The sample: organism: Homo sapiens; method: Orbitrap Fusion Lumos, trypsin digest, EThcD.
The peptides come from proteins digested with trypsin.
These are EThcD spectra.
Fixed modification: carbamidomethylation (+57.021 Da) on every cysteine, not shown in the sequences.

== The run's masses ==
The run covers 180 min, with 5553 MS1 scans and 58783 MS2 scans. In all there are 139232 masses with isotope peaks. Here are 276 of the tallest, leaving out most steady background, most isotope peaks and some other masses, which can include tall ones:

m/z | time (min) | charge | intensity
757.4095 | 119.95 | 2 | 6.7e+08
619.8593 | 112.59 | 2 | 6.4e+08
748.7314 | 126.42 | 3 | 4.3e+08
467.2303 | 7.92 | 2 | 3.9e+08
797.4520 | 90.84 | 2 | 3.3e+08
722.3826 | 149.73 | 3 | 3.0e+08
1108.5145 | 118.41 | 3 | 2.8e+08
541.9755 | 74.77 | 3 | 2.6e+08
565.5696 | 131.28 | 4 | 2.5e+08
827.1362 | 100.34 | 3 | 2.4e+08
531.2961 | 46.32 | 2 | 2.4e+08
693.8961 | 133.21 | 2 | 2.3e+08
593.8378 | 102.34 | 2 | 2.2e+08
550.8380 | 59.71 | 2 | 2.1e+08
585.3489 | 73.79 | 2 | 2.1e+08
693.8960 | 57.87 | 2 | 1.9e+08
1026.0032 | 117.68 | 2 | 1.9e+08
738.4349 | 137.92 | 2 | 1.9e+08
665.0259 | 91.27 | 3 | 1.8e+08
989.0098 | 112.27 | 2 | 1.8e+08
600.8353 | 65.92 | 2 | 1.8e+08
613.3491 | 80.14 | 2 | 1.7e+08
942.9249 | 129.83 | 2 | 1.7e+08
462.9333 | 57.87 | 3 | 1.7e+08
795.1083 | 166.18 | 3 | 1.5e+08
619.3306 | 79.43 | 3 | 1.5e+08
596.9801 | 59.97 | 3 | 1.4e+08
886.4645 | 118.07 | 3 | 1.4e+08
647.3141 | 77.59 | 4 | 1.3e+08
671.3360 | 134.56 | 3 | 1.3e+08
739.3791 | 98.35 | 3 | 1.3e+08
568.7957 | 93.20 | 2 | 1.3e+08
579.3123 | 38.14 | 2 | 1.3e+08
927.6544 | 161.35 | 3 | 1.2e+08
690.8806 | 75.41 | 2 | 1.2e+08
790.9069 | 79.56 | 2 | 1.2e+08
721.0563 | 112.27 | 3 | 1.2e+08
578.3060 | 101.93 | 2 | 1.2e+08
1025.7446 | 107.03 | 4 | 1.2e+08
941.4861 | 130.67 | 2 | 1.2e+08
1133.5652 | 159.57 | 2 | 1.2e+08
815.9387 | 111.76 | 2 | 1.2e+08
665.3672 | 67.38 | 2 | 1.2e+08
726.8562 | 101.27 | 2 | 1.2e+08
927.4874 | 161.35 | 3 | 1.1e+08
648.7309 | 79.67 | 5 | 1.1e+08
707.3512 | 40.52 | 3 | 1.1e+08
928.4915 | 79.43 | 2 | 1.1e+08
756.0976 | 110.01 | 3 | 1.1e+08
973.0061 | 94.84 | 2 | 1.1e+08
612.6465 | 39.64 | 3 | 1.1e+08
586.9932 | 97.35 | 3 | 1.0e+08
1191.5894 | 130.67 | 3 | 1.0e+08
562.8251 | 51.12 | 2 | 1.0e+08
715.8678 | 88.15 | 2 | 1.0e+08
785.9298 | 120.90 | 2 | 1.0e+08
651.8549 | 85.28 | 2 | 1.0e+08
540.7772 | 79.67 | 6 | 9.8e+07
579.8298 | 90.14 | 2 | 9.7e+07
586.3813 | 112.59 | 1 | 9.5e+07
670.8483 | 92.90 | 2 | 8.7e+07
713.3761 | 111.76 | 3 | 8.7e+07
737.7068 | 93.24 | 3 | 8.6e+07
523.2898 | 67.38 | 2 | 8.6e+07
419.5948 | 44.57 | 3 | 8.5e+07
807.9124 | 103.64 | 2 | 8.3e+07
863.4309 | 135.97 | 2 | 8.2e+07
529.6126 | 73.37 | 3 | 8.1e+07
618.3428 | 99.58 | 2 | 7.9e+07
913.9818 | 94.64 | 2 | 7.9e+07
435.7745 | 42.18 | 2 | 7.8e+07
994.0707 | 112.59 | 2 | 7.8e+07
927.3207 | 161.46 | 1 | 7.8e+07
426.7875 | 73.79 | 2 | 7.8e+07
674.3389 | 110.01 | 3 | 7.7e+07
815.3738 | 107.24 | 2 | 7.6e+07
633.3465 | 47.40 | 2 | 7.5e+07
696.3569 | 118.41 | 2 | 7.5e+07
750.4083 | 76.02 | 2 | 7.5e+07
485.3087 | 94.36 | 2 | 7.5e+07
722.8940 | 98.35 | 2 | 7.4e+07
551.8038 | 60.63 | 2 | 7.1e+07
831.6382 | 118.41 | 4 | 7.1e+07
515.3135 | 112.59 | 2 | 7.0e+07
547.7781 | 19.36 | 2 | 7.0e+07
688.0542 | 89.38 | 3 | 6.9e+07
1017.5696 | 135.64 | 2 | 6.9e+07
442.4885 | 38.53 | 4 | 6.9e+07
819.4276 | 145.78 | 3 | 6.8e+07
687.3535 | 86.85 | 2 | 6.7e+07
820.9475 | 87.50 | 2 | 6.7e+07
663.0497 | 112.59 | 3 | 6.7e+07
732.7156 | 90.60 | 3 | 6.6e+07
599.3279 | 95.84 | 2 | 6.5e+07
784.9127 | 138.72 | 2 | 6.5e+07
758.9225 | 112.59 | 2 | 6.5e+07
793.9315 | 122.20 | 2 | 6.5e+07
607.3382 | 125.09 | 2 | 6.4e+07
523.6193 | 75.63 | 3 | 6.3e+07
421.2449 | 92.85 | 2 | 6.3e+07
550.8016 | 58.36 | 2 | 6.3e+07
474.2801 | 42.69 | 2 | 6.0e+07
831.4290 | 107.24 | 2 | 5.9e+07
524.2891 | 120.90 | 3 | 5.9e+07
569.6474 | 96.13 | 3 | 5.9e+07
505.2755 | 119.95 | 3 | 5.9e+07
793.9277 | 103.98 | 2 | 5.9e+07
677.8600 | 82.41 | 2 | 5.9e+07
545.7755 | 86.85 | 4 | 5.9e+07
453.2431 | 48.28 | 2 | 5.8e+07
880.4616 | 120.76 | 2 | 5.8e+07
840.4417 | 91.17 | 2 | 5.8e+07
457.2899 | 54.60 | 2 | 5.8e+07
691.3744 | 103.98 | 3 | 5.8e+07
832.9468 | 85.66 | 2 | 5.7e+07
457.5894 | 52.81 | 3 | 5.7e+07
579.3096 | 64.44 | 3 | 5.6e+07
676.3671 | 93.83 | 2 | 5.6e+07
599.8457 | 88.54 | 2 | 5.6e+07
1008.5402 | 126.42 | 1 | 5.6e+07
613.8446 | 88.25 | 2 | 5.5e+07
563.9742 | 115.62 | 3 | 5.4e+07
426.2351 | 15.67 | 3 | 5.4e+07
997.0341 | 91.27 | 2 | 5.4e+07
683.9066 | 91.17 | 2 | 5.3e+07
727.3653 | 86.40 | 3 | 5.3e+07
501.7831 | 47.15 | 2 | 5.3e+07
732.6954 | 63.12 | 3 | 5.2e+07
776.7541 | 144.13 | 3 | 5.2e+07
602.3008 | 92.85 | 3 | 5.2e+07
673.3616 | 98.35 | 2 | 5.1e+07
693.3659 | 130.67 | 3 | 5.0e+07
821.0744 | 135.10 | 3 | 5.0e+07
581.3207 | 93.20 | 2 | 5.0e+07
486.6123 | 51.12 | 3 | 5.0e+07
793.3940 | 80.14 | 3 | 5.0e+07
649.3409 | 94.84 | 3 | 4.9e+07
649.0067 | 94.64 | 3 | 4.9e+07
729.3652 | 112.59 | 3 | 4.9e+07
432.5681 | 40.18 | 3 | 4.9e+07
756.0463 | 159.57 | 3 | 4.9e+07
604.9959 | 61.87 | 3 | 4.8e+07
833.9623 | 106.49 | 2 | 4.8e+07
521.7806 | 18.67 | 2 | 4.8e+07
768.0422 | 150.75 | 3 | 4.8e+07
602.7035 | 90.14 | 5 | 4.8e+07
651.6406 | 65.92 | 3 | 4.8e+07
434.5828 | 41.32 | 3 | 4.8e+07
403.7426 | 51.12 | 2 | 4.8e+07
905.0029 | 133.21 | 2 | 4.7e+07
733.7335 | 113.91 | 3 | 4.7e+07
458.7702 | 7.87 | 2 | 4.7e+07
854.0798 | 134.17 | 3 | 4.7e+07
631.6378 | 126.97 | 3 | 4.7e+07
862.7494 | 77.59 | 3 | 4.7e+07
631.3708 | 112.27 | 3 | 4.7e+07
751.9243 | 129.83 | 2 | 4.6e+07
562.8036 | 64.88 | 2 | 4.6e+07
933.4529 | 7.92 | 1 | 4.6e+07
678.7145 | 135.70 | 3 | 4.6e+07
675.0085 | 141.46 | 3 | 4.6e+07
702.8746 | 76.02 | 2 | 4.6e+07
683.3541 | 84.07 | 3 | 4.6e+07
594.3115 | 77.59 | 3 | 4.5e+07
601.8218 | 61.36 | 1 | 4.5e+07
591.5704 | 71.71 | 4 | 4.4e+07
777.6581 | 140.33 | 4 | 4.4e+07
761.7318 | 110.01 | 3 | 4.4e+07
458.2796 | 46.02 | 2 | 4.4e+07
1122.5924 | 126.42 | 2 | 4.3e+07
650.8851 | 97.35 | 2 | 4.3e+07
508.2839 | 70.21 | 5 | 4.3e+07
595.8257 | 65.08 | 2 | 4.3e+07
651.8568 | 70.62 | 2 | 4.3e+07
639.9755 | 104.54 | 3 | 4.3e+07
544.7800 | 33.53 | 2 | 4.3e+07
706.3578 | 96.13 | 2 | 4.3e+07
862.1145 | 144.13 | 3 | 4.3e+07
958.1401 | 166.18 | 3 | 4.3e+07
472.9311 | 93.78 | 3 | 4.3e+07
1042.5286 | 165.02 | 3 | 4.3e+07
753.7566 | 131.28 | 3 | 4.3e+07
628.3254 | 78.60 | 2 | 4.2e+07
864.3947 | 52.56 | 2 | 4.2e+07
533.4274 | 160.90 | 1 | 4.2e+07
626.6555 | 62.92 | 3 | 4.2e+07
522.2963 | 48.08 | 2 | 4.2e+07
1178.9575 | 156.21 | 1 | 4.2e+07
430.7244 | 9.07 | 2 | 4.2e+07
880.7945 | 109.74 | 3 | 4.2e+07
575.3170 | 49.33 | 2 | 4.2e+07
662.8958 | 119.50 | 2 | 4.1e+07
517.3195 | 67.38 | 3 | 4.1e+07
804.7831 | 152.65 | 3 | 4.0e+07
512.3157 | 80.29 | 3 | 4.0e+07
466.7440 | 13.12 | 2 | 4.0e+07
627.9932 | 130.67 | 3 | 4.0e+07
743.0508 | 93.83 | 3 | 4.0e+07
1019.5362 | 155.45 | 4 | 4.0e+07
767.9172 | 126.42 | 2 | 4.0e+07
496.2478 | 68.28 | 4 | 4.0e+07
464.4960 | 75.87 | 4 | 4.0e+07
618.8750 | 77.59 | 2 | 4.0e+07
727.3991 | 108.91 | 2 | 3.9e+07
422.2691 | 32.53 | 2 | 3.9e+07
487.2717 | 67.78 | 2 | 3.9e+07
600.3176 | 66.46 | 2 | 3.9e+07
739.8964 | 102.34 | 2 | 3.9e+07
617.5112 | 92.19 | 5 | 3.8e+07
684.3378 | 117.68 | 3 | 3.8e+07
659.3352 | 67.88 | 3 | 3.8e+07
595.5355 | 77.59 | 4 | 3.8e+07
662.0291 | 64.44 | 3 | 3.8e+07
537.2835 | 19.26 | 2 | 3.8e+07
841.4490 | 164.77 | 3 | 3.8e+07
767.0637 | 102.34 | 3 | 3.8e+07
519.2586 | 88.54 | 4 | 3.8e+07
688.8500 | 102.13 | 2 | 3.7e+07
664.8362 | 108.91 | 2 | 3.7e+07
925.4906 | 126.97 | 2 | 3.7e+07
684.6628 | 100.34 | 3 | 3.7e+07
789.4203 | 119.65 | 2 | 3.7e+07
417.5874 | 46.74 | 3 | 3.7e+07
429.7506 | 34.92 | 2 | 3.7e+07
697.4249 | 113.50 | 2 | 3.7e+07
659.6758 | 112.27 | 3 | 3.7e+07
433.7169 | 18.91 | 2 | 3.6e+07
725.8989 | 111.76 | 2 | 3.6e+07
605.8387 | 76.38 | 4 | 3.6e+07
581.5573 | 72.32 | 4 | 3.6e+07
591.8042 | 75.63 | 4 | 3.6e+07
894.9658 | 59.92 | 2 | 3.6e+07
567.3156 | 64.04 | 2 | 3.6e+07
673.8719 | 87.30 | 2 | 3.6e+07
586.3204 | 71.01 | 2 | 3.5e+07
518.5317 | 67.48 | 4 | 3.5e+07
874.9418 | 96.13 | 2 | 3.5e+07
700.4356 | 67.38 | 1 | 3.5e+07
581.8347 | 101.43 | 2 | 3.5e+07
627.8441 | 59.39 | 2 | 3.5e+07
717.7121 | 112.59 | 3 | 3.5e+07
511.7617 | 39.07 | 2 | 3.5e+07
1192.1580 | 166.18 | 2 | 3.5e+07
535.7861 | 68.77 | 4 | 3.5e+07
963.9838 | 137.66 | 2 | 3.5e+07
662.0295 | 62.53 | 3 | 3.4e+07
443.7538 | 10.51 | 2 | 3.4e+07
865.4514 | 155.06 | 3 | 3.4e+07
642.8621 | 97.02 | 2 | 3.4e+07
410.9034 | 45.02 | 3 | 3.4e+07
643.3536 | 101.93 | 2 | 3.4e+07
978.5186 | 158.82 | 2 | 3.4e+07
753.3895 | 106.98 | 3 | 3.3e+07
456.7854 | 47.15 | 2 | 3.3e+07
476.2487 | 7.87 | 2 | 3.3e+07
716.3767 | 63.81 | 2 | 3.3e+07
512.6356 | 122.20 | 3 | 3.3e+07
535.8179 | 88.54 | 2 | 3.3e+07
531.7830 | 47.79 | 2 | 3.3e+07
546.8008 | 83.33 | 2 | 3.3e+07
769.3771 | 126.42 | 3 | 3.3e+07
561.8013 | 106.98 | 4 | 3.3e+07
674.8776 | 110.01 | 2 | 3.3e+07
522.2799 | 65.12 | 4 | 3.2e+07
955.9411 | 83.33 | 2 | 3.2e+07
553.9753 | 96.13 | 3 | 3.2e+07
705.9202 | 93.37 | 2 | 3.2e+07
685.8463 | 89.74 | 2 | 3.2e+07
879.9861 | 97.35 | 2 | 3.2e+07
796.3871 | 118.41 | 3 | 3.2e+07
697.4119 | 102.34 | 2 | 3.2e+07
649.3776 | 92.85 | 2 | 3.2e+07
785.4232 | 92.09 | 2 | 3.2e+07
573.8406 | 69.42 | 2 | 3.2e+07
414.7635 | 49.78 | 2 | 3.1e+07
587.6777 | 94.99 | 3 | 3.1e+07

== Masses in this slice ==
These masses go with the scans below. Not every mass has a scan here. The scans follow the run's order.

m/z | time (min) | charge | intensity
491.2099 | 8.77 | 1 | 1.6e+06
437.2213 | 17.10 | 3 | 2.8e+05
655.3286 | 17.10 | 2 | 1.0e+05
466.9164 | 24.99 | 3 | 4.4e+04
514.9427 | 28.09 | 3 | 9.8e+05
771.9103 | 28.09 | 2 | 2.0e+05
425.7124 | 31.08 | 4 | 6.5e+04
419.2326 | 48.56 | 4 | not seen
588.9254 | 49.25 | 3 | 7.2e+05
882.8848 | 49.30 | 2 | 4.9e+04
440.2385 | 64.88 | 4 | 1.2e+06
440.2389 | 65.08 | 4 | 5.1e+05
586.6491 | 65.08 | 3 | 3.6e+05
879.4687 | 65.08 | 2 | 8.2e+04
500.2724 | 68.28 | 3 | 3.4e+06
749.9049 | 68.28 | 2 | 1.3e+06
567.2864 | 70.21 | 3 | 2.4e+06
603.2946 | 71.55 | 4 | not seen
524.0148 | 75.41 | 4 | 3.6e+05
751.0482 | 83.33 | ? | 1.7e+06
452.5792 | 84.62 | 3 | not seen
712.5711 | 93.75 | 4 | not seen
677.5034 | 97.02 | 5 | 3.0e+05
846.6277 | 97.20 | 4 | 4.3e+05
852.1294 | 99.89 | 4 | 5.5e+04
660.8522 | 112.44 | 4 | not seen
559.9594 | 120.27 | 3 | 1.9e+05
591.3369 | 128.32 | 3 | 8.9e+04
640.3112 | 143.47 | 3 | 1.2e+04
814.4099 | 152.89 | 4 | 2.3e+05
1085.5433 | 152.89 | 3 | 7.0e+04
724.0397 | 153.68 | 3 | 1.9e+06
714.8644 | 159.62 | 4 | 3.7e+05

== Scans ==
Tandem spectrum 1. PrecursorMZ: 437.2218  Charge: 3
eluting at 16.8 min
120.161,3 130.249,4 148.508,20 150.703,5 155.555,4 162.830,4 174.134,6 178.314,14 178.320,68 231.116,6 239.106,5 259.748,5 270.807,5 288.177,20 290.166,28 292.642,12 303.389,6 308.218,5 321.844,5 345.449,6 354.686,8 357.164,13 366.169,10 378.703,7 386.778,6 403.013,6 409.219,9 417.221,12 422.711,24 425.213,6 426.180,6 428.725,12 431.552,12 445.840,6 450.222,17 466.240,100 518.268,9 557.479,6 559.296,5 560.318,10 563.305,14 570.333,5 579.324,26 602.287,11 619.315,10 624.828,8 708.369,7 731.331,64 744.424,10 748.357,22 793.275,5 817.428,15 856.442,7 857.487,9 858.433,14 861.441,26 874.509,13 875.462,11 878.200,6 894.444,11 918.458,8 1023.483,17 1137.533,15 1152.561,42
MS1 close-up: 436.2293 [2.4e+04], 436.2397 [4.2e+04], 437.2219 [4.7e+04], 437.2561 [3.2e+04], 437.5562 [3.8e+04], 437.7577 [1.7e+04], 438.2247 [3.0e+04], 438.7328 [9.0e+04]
Assigned peaks:
mz,ion
174.134,c1
288.177,c2
290.166,y5 2+
292.642,b5-H2O 2+
354.686,y6 2+
357.164,b6-H2O 2+
366.169,b6 2+
409.219,y3
417.221,c3
422.711,b7 2+
450.222,z4
466.240,y4
518.268,c4
563.305,z5
579.324,y5
602.287,b5
619.315,c5
708.369,y6
731.331,b6
748.357,c6
861.441,c7
894.444,z8
918.458,c8
1023.483,z9
1137.533,z10
1152.561,c10
Rank 1: RNETTEIGAYR
Conf.: confident

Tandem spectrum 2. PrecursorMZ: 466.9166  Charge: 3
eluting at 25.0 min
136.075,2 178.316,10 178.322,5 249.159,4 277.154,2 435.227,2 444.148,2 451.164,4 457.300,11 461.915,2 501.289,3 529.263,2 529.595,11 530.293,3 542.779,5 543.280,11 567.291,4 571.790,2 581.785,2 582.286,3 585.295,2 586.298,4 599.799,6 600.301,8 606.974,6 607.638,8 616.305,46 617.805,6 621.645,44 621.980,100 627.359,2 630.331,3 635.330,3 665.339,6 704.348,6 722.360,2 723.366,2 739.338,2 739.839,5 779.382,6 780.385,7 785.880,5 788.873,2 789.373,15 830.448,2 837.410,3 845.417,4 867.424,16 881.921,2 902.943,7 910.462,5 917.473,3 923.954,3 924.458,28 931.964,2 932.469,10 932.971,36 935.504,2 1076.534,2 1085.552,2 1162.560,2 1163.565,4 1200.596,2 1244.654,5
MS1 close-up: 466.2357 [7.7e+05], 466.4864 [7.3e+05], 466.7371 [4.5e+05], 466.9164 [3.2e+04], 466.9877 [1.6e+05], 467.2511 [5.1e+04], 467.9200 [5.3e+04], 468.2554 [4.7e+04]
Assigned peaks:
mz,ion
435.227,b8 2+
530.293,y5
586.298,y11 2+
617.805,b12-H2O 2+
627.359,z6
635.330,c12 2+
739.338,b7-NH3
Rank 1: ARQGLDDLAQPSK
Conf.: probable

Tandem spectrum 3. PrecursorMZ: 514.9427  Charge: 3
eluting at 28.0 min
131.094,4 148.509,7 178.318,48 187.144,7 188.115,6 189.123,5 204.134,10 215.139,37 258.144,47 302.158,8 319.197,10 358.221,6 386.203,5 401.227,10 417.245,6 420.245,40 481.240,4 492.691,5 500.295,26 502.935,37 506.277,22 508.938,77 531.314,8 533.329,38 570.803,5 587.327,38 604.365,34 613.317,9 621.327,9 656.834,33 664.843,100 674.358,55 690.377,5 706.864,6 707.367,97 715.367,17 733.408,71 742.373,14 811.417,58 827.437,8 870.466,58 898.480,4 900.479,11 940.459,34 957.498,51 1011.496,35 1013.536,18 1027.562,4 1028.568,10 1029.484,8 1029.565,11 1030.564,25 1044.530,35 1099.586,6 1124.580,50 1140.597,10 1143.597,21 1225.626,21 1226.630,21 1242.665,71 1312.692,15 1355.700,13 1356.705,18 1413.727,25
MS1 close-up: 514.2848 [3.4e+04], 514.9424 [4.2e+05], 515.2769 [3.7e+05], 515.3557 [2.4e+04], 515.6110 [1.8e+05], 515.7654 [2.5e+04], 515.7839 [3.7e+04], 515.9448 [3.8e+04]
Assigned peaks:
mz,ion
131.094,z1
187.144,a2
188.115,z2
189.123,z2+H
204.134,y2
215.139,b2
302.158,z3
319.197,c3
401.227,z4
417.245,y4
420.245,c4
500.295,z5
508.938,parent-H2O 3+
533.329,c5
570.803,y11 2+
587.327,z6
604.365,c6
621.327,y12 2+
656.834,z13 2+
664.843,y13 2+
674.358,z7
690.377,y7
707.367,c14 2+
715.367,y14 2+
733.408,c7
811.417,z8
827.437,y8
870.466,c8
957.498,c9
1011.496,z10
1044.530,c10
1124.580,z11
1140.597,y11
1143.597,c11
1226.630,z12+H
1242.665,c12
1355.700,c13-H
1356.705,c13
1413.727,c14
Rank 1: LTSTLAEHSSVVNGK
Conf.: confident

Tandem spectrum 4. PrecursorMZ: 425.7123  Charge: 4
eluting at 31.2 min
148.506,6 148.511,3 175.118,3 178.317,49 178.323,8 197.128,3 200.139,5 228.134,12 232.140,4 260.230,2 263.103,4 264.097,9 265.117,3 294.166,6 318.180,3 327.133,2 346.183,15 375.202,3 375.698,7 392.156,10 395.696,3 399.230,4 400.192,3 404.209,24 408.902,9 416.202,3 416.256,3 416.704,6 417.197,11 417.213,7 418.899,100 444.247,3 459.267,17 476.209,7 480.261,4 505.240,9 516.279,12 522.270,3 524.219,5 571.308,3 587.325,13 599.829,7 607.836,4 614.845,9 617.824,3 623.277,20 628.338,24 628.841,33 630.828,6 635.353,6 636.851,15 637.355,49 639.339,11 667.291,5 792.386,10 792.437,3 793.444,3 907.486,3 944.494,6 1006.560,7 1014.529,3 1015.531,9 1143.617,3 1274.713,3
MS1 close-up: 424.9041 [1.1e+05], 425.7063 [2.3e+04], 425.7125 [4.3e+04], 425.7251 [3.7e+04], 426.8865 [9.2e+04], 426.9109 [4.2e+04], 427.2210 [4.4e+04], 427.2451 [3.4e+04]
Assigned peaks: none
Rank 1: no peptide assigned

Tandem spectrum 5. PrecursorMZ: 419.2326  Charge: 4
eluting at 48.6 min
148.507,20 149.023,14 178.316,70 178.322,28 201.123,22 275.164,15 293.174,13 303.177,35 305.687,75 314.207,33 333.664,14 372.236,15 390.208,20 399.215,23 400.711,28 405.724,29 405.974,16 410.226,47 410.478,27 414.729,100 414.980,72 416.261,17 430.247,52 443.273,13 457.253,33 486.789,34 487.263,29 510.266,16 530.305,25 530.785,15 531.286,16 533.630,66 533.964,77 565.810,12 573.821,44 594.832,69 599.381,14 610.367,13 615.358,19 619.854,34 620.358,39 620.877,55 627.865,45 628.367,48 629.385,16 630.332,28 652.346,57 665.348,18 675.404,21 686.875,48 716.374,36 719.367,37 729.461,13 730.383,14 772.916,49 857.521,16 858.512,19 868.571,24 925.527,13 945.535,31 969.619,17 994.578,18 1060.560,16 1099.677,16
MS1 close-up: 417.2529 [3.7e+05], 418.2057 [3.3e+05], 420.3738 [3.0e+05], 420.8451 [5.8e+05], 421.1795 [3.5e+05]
Assigned peaks:
mz,ion
201.123,int. SL
303.177,c2
314.207,int. SLL
372.236,z3
399.215,b7-H2O 2+
414.729,parent-H2O 4+
414.980,parent-NH3 4+
416.261,c3
430.247,y7 2+
486.789,y8 2+
487.263,z4
510.266,b4-H2O
530.305,y9 2+
530.785,c9 2+
531.286,c9 2+ 13C
565.810,z10 2+
573.821,y10 2+
594.832,c10 2+
615.358,z5
630.332,z11 2+
652.346,c11 2+
686.875,z12 2+
716.374,c12 2+
719.367,c6
730.383,z6
772.916,c13 2+
945.535,c8
1060.560,c9
Rank 1: ERLESSLLDKDQLK
Conf.: confident

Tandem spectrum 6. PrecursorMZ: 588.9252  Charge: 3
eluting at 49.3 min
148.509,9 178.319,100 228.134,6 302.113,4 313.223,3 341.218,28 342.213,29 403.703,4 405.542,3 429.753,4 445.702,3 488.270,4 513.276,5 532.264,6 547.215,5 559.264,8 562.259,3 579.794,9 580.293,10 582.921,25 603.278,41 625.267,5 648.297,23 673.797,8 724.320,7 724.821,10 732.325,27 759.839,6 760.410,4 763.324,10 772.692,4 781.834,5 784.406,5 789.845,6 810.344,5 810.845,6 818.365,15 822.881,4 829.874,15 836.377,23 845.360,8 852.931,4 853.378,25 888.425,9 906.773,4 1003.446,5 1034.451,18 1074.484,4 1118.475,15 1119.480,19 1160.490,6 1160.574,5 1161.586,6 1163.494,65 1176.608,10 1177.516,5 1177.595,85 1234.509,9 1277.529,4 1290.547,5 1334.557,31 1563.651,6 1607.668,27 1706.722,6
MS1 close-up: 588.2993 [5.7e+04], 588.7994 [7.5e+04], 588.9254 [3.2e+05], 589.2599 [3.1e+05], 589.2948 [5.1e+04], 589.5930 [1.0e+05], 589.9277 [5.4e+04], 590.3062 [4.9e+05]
Assigned peaks:
mz,ion
302.113,b2
532.264,c4-H
582.921,parent-H2O 3+
603.278,z5
625.267,y10 2+
648.297,c5
673.797,z11 2+
724.320,z12 2+
724.821,z12 2+ 13C
732.325,z6
763.324,c6
781.834,z13 2+
789.845,y13 2+
888.425,z7
1003.446,z8
1034.451,c8
1118.475,z9
1119.480,z9+H
1163.494,c9
1234.509,z10+H
1277.529,c10
1334.557,c11
1607.668,c13
Rank 1: WDTLDDDRENGCIR
Conf.: confident

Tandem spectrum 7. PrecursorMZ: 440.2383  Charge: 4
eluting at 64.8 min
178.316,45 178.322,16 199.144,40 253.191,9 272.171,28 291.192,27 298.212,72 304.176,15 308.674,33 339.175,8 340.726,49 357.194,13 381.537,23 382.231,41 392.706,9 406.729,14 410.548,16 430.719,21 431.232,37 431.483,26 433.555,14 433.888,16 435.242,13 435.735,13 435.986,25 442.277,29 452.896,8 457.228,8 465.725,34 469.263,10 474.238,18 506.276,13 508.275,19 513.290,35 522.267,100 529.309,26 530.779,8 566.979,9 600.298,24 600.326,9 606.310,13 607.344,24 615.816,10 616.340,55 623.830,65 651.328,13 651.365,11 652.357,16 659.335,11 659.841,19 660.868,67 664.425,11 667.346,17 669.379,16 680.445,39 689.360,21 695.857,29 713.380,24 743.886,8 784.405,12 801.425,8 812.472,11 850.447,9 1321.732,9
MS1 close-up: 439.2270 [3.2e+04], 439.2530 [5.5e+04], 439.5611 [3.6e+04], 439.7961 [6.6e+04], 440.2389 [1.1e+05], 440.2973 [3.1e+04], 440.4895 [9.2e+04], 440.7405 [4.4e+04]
Assigned peaks:
mz,ion
272.171,y2
382.231,c3
392.706,c7 2+
435.735,parent-H2O 4+
435.986,parent-NH3 4+
465.725,b8 2+
469.263,c4
474.238,c8 2+
522.267,b9 2+
530.779,c9 2+
652.357,b6
669.379,c6
689.360,z13 2+
743.886,b14 2+
784.405,c7
812.472,z8
Rank 1: RAHSVTDYLISSGVPR
Conf.: confident

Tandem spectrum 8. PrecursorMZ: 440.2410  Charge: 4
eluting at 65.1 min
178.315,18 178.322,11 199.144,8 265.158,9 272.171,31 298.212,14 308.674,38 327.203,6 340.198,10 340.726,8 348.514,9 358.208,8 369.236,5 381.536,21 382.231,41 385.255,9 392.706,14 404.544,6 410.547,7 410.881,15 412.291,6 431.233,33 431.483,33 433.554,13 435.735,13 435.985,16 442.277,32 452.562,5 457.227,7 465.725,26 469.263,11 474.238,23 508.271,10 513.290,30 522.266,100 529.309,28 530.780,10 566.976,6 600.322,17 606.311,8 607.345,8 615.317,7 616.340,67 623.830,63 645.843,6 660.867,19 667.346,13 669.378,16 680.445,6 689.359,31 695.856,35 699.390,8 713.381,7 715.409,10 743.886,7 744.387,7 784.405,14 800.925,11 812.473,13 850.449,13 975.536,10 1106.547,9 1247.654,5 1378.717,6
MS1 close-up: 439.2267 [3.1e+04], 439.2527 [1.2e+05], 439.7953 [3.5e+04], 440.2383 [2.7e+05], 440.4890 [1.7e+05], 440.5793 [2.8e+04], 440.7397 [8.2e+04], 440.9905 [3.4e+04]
Same precursor as scan 7 and at about the same time. The peaks in common include scan 7's c6, c7, c7 2+, c8 2+, c9 2+, y2, z8 and z13 2+.
Assigned peaks:
mz,ion
272.171,y2
348.514,b9 3+
358.208,y7 2+
382.231,c3
392.706,c7 2+
435.735,parent-H2O 4+
435.985,parent-NH3 4+
465.725,b8 2+
469.263,c4
474.238,c8 2+
522.266,b9 2+
530.780,c9 2+
645.843,z12 2+
669.378,c6
689.359,z13 2+
699.390,z7
715.409,y7
743.886,b14 2+
744.387,b14 2+ 13C
784.405,c7
800.925,c15 2+
812.473,z8
975.536,z9
1378.717,z13+H
Rank 1: RAHSVTDYLISSGVPR
Conf.: probable

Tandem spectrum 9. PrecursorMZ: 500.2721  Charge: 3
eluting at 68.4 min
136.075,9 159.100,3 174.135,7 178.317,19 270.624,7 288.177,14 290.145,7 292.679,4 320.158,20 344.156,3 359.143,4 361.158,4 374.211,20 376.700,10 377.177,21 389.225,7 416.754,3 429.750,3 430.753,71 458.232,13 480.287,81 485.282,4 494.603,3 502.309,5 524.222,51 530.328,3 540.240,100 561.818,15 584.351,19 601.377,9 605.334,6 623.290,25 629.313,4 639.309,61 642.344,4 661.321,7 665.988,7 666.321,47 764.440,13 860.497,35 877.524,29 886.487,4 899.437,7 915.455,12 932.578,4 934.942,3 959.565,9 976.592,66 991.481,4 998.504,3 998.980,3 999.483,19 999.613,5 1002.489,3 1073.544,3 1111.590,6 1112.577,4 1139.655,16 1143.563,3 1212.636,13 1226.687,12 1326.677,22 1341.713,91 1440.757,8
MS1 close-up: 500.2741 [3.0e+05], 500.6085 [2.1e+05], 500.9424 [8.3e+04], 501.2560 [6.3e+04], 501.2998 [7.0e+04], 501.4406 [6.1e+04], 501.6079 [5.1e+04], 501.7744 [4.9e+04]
Assigned peaks:
mz,ion
136.075,Y immonium
159.100,z1
174.135,c1
270.624,y4 2+
288.177,c2
290.145,y2
292.679,b5 2+
320.158,y5 2+
361.158,z3
374.211,b6 2+
376.700,y6 2+
377.177,y3
389.225,c3
430.753,b7 2+
458.232,y7 2+
480.287,b8 2+
485.282,b4
502.309,c4
524.222,z4
540.240,y4
561.818,b9 2+
584.351,b5
601.377,c5
605.334,b10 2+
623.290,z5
639.309,y5
764.440,c6
860.497,b7
877.524,c7
899.437,z7
915.455,y7
959.565,b8
976.592,c8
998.504,z8
1111.590,z9
1139.655,c9
1212.636,z10
1226.687,c10
1326.677,z11
1341.713,c11
Rank 1: RNTLVYLVYSDR
Conf.: confident

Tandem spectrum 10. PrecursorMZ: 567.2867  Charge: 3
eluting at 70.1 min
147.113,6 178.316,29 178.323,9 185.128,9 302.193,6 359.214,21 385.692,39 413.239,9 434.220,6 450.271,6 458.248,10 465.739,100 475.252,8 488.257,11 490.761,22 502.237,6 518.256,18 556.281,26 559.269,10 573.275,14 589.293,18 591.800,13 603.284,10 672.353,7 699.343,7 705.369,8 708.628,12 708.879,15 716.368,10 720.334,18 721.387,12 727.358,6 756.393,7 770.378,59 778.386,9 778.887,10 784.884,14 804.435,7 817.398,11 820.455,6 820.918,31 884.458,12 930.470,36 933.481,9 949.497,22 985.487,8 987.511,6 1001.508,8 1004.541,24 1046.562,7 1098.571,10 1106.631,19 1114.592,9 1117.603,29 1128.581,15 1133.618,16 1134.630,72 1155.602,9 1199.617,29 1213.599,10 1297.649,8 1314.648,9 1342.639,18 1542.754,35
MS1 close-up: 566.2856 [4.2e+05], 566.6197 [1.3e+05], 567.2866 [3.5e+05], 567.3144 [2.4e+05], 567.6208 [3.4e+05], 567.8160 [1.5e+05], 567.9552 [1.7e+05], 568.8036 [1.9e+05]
Assigned peaks:
mz,ion
302.193,c2
359.214,c3
385.692,b7 2+
434.220,b8 2+
465.739,y8 2+
488.257,c4
490.761,b9 2+
502.237,z4
518.256,y4
556.281,b10 2+
573.275,z5
589.293,y5
591.800,b11 2+
603.284,c5
699.343,b6
716.368,c6
720.334,y6
770.378,b7
778.386,z14 2+
778.887,z14 2+ 13C
817.398,z7
884.458,c8
930.470,y8
985.487,z9
1001.508,y9
1098.571,z10
1114.592,y10
1128.581,c10
1199.617,c11
1213.599,z11
1314.648,c12
1342.639,z12
1542.754,c14
Rank 1: QRGEDIAPLMADVER
Conf.: confident
Apparently also in the isolation window: ALEVEAAGFVK (2+), giving y1 147.113, b2 185.128, b4 413.239, y4 450.271, y7 721.387, y8 820.455, y9 949.497, b10 987.511

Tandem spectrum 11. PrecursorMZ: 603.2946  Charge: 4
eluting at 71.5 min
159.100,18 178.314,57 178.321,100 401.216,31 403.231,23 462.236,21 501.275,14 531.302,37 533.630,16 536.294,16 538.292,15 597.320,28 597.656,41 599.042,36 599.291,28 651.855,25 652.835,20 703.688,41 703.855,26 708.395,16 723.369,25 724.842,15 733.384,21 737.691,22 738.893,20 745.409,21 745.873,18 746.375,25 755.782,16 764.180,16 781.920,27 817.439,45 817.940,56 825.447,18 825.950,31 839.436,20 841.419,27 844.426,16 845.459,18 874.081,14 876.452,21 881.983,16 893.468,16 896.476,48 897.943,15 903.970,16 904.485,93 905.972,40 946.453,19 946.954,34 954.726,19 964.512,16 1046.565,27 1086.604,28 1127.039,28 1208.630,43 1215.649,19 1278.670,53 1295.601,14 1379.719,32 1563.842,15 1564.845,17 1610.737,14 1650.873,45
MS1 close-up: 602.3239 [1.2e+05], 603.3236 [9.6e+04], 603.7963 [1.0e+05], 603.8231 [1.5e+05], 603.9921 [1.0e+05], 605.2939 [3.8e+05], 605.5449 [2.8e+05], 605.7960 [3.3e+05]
Assigned peaks:
mz,ion
159.100,z1
536.294,c4
599.042,parent-NH3 4+
599.291,parent-NH3 4+ 13C
652.835,y11 2+
745.873,y12 2+
746.375,z6
844.426,y7-NH3
946.453,y16 2+
946.954,y16 2+ 13C
1127.039,c19 2+
Rank 1: RAQYSGEQWQLSDVTTTHFR
Conf.: probable

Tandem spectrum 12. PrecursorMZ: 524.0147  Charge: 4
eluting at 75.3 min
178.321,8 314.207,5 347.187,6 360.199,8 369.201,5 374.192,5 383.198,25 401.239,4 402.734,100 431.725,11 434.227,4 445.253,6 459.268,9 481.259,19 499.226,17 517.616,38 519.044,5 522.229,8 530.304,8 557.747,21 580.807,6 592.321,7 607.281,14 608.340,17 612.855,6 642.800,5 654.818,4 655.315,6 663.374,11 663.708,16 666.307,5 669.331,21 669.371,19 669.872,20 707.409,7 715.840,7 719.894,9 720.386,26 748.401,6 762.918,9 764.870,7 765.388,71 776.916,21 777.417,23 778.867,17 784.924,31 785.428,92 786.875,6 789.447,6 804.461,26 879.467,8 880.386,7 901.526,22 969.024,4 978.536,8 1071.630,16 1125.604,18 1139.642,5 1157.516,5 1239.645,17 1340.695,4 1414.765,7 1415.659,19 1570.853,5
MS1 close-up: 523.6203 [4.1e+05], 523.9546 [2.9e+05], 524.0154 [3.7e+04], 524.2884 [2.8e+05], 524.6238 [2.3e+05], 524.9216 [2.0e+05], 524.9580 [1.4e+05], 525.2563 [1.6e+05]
Assigned peaks: none
Rank 1: unidentified

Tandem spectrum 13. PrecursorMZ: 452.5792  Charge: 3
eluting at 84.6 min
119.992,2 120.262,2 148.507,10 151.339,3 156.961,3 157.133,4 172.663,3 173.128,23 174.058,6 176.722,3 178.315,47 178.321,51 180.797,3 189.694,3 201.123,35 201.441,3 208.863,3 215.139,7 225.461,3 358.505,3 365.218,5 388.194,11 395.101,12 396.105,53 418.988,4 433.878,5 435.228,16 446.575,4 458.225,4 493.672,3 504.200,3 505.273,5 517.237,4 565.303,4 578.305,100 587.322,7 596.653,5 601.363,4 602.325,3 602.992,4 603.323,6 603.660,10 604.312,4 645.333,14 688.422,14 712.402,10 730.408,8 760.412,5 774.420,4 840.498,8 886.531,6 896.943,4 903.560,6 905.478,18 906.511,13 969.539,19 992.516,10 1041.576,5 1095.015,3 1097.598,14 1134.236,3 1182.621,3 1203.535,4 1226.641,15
Assigned peaks:
mz,ion
173.128,a2
201.123,b2
365.218,c3
388.194,z4
435.228,b4
446.575,parent-H2O 3+
517.237,z5
578.305,y10 2+
645.333,z6
712.402,c6
840.498,c7
905.478,z8
969.539,c8
992.516,z9
1097.598,c10
1226.641,c11
Rank 1: SLFSFIKEAGEK
Conf.: possible
Alternative assignments: SIFSFIKEAGEK - possible

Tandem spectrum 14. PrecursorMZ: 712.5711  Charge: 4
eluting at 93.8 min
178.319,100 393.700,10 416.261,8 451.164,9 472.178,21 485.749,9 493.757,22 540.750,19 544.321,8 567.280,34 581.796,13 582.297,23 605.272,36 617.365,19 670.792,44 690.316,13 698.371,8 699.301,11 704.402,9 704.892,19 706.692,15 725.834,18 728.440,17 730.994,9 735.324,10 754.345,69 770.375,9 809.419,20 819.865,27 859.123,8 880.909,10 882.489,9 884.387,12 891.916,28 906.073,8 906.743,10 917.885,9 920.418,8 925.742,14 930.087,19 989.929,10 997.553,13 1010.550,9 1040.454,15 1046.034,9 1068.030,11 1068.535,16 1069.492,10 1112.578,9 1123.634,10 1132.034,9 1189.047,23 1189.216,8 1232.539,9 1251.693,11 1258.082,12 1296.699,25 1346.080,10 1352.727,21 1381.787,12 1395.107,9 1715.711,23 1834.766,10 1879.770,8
Assigned peaks:
mz,ion
393.700,y6 2+
472.178,c4
485.749,z8 2+
493.757,y8 2+
540.750,b10 2+
567.280,z9 2+
605.272,b11 2+
670.792,b12 2+
690.316,y11 2+
699.301,b13 2+
725.834,y12 2+
754.345,y13 2+
770.375,z6
819.865,y14 2+
884.387,y15 2+
906.073,z24 3+
1189.047,z21 2+
1232.539,c22 2+
1715.711,c16
Rank 1: DDSHDQVLGLEMGADDYVTKPCEPR
Conf.: probable
Apparently also in the isolation window: LLADDAVALQLQR (2+), giving y3 416.261, y4 544.321, b7 698.371, y6 728.440, b9 882.489, b10 1010.550, b11 1123.634, b12 1251.693

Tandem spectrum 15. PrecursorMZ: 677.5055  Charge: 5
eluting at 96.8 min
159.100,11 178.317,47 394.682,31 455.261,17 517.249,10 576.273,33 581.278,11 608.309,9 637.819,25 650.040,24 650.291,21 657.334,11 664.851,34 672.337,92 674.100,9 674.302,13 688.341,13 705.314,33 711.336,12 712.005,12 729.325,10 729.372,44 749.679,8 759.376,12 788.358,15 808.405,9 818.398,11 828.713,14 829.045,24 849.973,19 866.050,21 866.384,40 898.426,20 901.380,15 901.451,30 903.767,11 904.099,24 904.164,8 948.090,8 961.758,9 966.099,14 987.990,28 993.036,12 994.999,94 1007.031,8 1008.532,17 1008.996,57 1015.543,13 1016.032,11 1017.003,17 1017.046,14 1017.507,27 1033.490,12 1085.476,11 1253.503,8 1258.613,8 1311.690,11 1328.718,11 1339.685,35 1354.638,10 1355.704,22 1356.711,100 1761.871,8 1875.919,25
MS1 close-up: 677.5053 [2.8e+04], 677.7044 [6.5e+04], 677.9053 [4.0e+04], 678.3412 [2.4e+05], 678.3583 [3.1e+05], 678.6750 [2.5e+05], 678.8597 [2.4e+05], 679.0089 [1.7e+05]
Assigned peaks:
mz,ion
394.682,y7 2+
674.100,parent-NH3 5+
674.302,parent-NH3 5+ 13C
705.314,c17 3+
711.336,z18 3+
749.679,z19 3+
788.358,y7
828.713,c20 3+
829.045,c20 3+ 13C
866.050,b21 3+
866.384,b21 3+ 13C
901.380,z8
966.099,c24 3+
1085.476,c27 3+
1253.503,c10
Rank 1: NFSHYEDLDDNYDKRPSAWIEPEGDWGK
Conf.: probable
Apparently also in the isolation window: ANQNFLALQSQLEGTENR (3+), giving y5 576.273, b6 688.341, b7 759.376, y7 818.398, y9 1033.490

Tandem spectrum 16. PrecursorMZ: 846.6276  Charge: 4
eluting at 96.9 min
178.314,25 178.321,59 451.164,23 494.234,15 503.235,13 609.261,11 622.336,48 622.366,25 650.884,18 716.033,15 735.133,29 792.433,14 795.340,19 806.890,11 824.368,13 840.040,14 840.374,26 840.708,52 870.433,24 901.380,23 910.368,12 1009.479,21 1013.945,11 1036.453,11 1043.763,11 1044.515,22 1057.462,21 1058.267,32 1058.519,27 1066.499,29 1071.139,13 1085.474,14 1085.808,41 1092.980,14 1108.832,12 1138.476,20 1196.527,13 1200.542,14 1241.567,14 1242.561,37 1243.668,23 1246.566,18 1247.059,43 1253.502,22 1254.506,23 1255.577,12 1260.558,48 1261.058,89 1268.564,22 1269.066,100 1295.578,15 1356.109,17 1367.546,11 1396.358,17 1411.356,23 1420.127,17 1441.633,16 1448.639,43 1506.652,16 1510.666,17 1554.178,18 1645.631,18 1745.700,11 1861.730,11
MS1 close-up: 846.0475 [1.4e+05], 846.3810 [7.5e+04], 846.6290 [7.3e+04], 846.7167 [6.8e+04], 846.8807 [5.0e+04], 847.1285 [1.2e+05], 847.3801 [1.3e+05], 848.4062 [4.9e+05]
Same neutral mass as scan 15, in a different charge state and at about the same time. Recurring here: scan 15's c10, c27 3+ and z8.
Assigned peaks:
mz,ion
503.235,c4
795.340,c6
870.433,z15 2+
901.380,z8
910.368,c7
1009.479,z17 2+
1013.945,c16 2+
1057.462,c17 2+
1066.499,z18 2+
1085.474,c27 3+
1085.808,c27 3+ 13C
1092.980,c18 2+
1138.476,c9
1200.542,z10
1242.561,c20 2+
1253.502,c10
1254.506,c10 13C
1295.578,z22 2+
1367.546,c11
1420.127,c23 2+
1441.633,z24 2+
1448.639,c24 2+
1645.631,c13
Rank 1: NFSHYEDLDDNYDKRPSAWIEPEGDWGK
Conf.: confident

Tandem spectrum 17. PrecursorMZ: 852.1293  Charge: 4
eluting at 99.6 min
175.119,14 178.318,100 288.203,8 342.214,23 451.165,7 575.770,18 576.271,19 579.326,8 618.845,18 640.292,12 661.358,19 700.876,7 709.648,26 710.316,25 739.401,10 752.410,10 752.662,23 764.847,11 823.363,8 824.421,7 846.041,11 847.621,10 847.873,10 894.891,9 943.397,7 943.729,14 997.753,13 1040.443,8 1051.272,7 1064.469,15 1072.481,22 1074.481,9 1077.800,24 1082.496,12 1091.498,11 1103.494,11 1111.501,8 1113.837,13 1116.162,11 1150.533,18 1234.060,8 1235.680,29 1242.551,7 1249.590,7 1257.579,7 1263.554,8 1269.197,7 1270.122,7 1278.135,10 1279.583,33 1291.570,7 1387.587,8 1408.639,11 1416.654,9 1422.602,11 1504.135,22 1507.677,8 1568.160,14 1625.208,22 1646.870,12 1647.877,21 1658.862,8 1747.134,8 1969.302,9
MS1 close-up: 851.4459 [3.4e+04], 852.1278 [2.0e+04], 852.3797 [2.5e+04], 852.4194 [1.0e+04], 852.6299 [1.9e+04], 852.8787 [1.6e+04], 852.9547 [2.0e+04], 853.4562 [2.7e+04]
Assigned peaks:
mz,ion
175.119,y1
288.203,y2
575.770,y9 2+
576.271,y9 2+ 13C
579.326,y4
640.292,y10 2+
764.847,c14 2+
847.621,parent-H2O 4+
847.873,parent-NH3 4+
1072.481,c20 2+
1074.481,z19 2+
1082.496,y19 2+
1150.533,y9
1234.060,z22 2+
1242.551,c23 2+
1263.554,z10
1279.583,y10
1422.602,c26 2+
1504.135,c27 2+
1568.160,c28 2+
Rank 1: VADCEHPNYVGAPTDGSAWVEPNCEAYQIR
Conf.: probable

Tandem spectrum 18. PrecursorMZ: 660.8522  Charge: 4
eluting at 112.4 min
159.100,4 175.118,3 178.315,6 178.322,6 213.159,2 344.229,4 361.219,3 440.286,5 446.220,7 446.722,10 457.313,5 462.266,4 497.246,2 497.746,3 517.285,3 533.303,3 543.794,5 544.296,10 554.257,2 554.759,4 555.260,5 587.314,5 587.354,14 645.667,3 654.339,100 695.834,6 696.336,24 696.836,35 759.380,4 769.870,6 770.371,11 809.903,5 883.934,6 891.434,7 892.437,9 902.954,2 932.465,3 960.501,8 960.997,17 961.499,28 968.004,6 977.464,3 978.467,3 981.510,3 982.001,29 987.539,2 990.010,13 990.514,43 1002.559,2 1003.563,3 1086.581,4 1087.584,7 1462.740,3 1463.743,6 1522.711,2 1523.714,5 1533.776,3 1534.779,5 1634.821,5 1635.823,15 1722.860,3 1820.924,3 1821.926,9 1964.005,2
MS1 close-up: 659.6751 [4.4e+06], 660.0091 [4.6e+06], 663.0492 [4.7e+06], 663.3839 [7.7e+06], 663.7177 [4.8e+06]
Assigned peaks: none
Rank 1: none found
Some peaks fit a peptide that may have been co-isolated: VLNIFPSVDTPTCATSVR (3+), giving y1 175.118, b2 213.159, y3 361.219, b4 440.286, y4 462.266, y5 533.303, b5 587.354, y8 891.434, b10 1086.581

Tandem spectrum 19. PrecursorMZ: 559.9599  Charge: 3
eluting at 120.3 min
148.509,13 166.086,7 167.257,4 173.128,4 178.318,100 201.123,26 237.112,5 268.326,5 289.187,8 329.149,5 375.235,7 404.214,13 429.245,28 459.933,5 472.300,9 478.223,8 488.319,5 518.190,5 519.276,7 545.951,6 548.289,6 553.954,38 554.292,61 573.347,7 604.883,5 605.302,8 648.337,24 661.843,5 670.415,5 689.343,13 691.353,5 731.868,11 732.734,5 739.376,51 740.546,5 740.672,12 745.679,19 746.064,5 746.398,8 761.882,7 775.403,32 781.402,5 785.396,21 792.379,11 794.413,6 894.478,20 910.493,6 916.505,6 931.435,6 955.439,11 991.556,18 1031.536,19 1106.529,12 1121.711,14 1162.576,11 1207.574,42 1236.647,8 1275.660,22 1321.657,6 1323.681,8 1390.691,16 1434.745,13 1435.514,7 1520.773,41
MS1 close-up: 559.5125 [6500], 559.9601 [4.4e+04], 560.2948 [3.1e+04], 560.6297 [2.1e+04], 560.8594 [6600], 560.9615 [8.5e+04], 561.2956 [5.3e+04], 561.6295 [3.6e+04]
Assigned peaks:
mz,ion
173.128,a2
201.123,b2
289.187,c3
375.235,y3
404.214,c4
472.300,z4
488.319,y4
553.954,parent-H2O 3+
554.292,parent-H2O 3+ 13C
573.347,z5
648.337,c6
739.376,y13 2+
785.396,c7
894.478,z8
910.493,y8
931.435,b8
1031.536,z9
1106.529,c10
1162.576,z10
1207.574,c11
1275.660,z11
1390.691,z12
1520.773,c14
Rank 1: TVADLMHYGTTLLSR
Conf.: confident

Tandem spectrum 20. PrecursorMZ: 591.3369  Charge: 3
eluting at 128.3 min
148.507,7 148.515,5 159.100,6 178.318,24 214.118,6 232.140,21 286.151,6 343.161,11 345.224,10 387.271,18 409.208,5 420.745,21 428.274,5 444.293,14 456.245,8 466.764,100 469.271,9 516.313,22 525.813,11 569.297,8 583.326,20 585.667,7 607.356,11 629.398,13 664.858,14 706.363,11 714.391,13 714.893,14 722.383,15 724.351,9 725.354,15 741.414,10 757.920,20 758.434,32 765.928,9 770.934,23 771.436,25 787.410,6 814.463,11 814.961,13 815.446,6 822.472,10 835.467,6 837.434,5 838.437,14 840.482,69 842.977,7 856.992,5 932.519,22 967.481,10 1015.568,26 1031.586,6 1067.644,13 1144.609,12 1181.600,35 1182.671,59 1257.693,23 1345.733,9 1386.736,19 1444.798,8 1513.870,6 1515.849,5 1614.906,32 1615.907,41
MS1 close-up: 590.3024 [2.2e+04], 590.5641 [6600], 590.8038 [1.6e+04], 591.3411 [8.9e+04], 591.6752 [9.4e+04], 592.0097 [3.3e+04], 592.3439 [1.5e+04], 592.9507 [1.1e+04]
Assigned peaks:
mz,ion
159.100,z1
232.140,y2
345.224,y3
387.271,c4
420.745,b8 2+
428.274,z4
444.293,y4
466.764,y8 2+
469.271,b9 2+
516.313,c5
525.813,b10 2+
583.326,b11 2+
607.356,y5
629.398,c6
664.858,b12 2+
706.363,z6
714.391,b13 2+
714.893,b13 2+ 13C
722.383,y6
741.414,b7
757.920,z13 2+
758.434,c7
765.928,y13 2+
770.934,b14 2+
771.436,b14 2+ 13C
814.463,z14 2+
814.961,z14 2+ 13C
822.472,y14 2+
835.467,y7
840.482,b8
842.977,z15 2+
932.519,y8
1015.568,z9
1031.586,y9
1067.644,c10
1144.609,z10
1182.671,c11
1257.693,z11
1345.733,c12
1386.736,z12
1444.798,c13
1515.849,z13+H
1614.906,c15
1615.907,c15 13C
Rank 1: AGIKELEVPLDYVLGR
Conf.: possible
Alternative assignments: AGLKELEVPLDYVLGR - possible

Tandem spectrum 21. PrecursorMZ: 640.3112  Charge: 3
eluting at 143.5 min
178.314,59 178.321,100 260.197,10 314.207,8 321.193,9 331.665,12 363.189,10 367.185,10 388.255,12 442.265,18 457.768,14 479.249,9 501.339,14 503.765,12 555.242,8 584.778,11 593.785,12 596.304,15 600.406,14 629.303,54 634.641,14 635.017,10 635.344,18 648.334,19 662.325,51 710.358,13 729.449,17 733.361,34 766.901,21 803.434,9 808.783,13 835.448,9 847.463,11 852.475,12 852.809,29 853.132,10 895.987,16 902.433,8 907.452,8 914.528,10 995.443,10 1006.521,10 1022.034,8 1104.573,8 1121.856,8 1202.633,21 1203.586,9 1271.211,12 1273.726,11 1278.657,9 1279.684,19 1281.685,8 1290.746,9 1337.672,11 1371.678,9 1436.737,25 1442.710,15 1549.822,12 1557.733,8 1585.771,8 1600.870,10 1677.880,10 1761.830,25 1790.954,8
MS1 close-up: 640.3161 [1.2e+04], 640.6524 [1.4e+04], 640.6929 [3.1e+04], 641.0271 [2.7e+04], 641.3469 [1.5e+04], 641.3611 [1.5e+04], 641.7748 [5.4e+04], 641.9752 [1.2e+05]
Assigned peaks:
mz,ion
331.665,y6 2+
363.189,z3
367.185,y7 2+
555.242,c5
662.325,y6
733.361,y7
1203.586,c11
1278.657,z12
1371.678,c13
1442.710,c14
1557.733,c15
1585.771,z15
1761.830,c17
Rank 1: TTDYGSLFSTLAPADFGR
Conf.: possible
Alternative assignments: TTDYGSLFSTIAPADFGR - possible
Apparently also in the isolation window: FGVTPEYLVNAEVLQIK (3+), giving y2 260.197, y3 388.255, y4 501.339, y5 600.406, y6 729.449, b8 907.452, y8 914.528, b9 1006.521

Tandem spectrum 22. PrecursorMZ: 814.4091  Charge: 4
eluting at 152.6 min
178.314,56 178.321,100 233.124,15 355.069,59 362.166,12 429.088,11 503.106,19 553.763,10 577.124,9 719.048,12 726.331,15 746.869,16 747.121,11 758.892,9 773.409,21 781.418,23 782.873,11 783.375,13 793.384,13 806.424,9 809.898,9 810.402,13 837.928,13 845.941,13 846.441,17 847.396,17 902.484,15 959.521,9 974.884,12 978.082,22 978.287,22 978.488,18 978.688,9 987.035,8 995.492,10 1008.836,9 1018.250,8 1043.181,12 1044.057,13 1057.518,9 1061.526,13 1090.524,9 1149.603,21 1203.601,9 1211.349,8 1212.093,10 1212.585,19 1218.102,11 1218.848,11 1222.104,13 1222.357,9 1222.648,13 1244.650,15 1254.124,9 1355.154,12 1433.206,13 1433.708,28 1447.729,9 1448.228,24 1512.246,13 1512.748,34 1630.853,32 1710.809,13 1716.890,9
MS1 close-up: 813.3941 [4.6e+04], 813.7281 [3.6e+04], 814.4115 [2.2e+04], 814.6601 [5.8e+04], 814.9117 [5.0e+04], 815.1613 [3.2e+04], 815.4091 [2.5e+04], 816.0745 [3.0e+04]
Assigned peaks:
mz,ion
233.124,c2
362.166,c3
726.331,b12 2+
773.409,z14 2+
781.418,y14 2+
782.873,b13 2+
783.375,b13 2+ 13C
809.898,parent-H2O 4+
837.928,z15 2+
845.941,y15 2+
846.441,y15 2+ 13C
847.396,b14 2+
902.484,y16 2+
1090.524,c19 2+
1203.601,c21 2+
1254.124,c22 2+
1355.154,c24 2+
1433.206,c25 2+
1433.708,c25 2+ 13C
1447.729,z25 2+
1448.228,z25 2+ 13C
1512.246,z26 2+
1512.748,z26 2+ 13C
1710.809,c14
Rank 1: SQEEFFHTFNALLEGGQQVILTSDRYPK
Conf.: probable

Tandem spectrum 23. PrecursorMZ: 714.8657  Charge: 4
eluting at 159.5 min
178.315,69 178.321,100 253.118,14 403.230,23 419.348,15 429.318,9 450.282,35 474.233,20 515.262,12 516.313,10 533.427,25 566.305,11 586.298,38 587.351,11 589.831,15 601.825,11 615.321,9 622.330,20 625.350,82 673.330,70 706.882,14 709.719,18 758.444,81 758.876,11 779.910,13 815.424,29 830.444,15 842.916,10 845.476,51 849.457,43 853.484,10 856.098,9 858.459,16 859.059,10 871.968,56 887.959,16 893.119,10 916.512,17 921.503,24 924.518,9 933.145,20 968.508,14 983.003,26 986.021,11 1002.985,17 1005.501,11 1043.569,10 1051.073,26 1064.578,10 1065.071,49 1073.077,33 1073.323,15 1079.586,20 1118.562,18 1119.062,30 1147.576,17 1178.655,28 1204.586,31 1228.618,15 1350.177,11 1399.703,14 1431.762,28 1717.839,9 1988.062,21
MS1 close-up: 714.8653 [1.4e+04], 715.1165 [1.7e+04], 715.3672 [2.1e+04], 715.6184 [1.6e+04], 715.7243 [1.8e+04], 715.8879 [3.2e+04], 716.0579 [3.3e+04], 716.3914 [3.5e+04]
Assigned peaks:
mz,ion
450.282,c3
474.233,b8 2+
622.330,c5
830.444,c15 2+
849.457,c7
853.484,z7
887.959,c16 2+
893.119,z24 3+
968.508,z8
1002.985,c18 2+
1118.562,z20 2+
1119.062,z20 2+ 13C
1204.586,z22 2+
1350.177,c24 2+
Rank 1: YLRDGQVDPLAPFIGDDDLLSHLMR
Conf.: confident

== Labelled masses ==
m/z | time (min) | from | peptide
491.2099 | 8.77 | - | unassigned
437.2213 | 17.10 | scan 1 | RNETTEIGAYR
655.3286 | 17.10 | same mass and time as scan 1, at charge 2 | RNETTEIGAYR
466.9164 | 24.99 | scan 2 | ARQGLDDLAQPSK
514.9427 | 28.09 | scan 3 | LTSTLAEHSSVVNGK
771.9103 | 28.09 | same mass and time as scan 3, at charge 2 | LTSTLAEHSSVVNGK
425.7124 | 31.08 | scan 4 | unassigned
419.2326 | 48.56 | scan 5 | ERLESSLLDKDQLK
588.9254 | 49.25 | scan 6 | WDTLDDDRENGCIR
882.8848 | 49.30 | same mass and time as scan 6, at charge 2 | WDTLDDDRENGCIR
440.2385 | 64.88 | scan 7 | RAHSVTDYLISSGVPR
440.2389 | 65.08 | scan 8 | RAHSVTDYLISSGVPR
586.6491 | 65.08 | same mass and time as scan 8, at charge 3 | RAHSVTDYLISSGVPR
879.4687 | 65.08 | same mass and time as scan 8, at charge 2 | RAHSVTDYLISSGVPR
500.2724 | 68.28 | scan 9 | RNTLVYLVYSDR
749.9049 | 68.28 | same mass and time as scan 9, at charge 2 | RNTLVYLVYSDR
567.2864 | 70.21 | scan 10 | QRGEDIAPLMADVER
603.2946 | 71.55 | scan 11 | RAQYSGEQWQLSDVTTTHFR
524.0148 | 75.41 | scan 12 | unassigned
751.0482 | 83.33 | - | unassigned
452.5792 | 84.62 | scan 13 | SLFSFIKEAGEK (I or L uncertain)
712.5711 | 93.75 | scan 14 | DDSHDQVLGLEMGADDYVTKPCEPR
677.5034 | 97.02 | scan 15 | NFSHYEDLDDNYDKRPSAWIEPEGDWGK
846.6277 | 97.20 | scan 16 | NFSHYEDLDDNYDKRPSAWIEPEGDWGK
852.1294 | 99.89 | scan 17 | VADCEHPNYVGAPTDGSAWVEPNCEAYQIR
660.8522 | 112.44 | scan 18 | unassigned
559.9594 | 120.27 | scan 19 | TVADLMHYGTTLLSR
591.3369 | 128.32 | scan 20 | AGIKELEVPLDYVLGR (I or L uncertain)
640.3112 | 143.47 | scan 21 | TTDYGSLFSTLAPADFGR (I or L uncertain)
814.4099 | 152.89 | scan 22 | SQEEFFHTFNALLEGGQQVILTSDRYPK
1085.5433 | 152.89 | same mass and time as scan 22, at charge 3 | SQEEFFHTFNALLEGGQQVILTSDRYPK
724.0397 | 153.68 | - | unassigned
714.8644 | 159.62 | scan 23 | YLRDGQVDPLAPFIGDDDLLSHLMR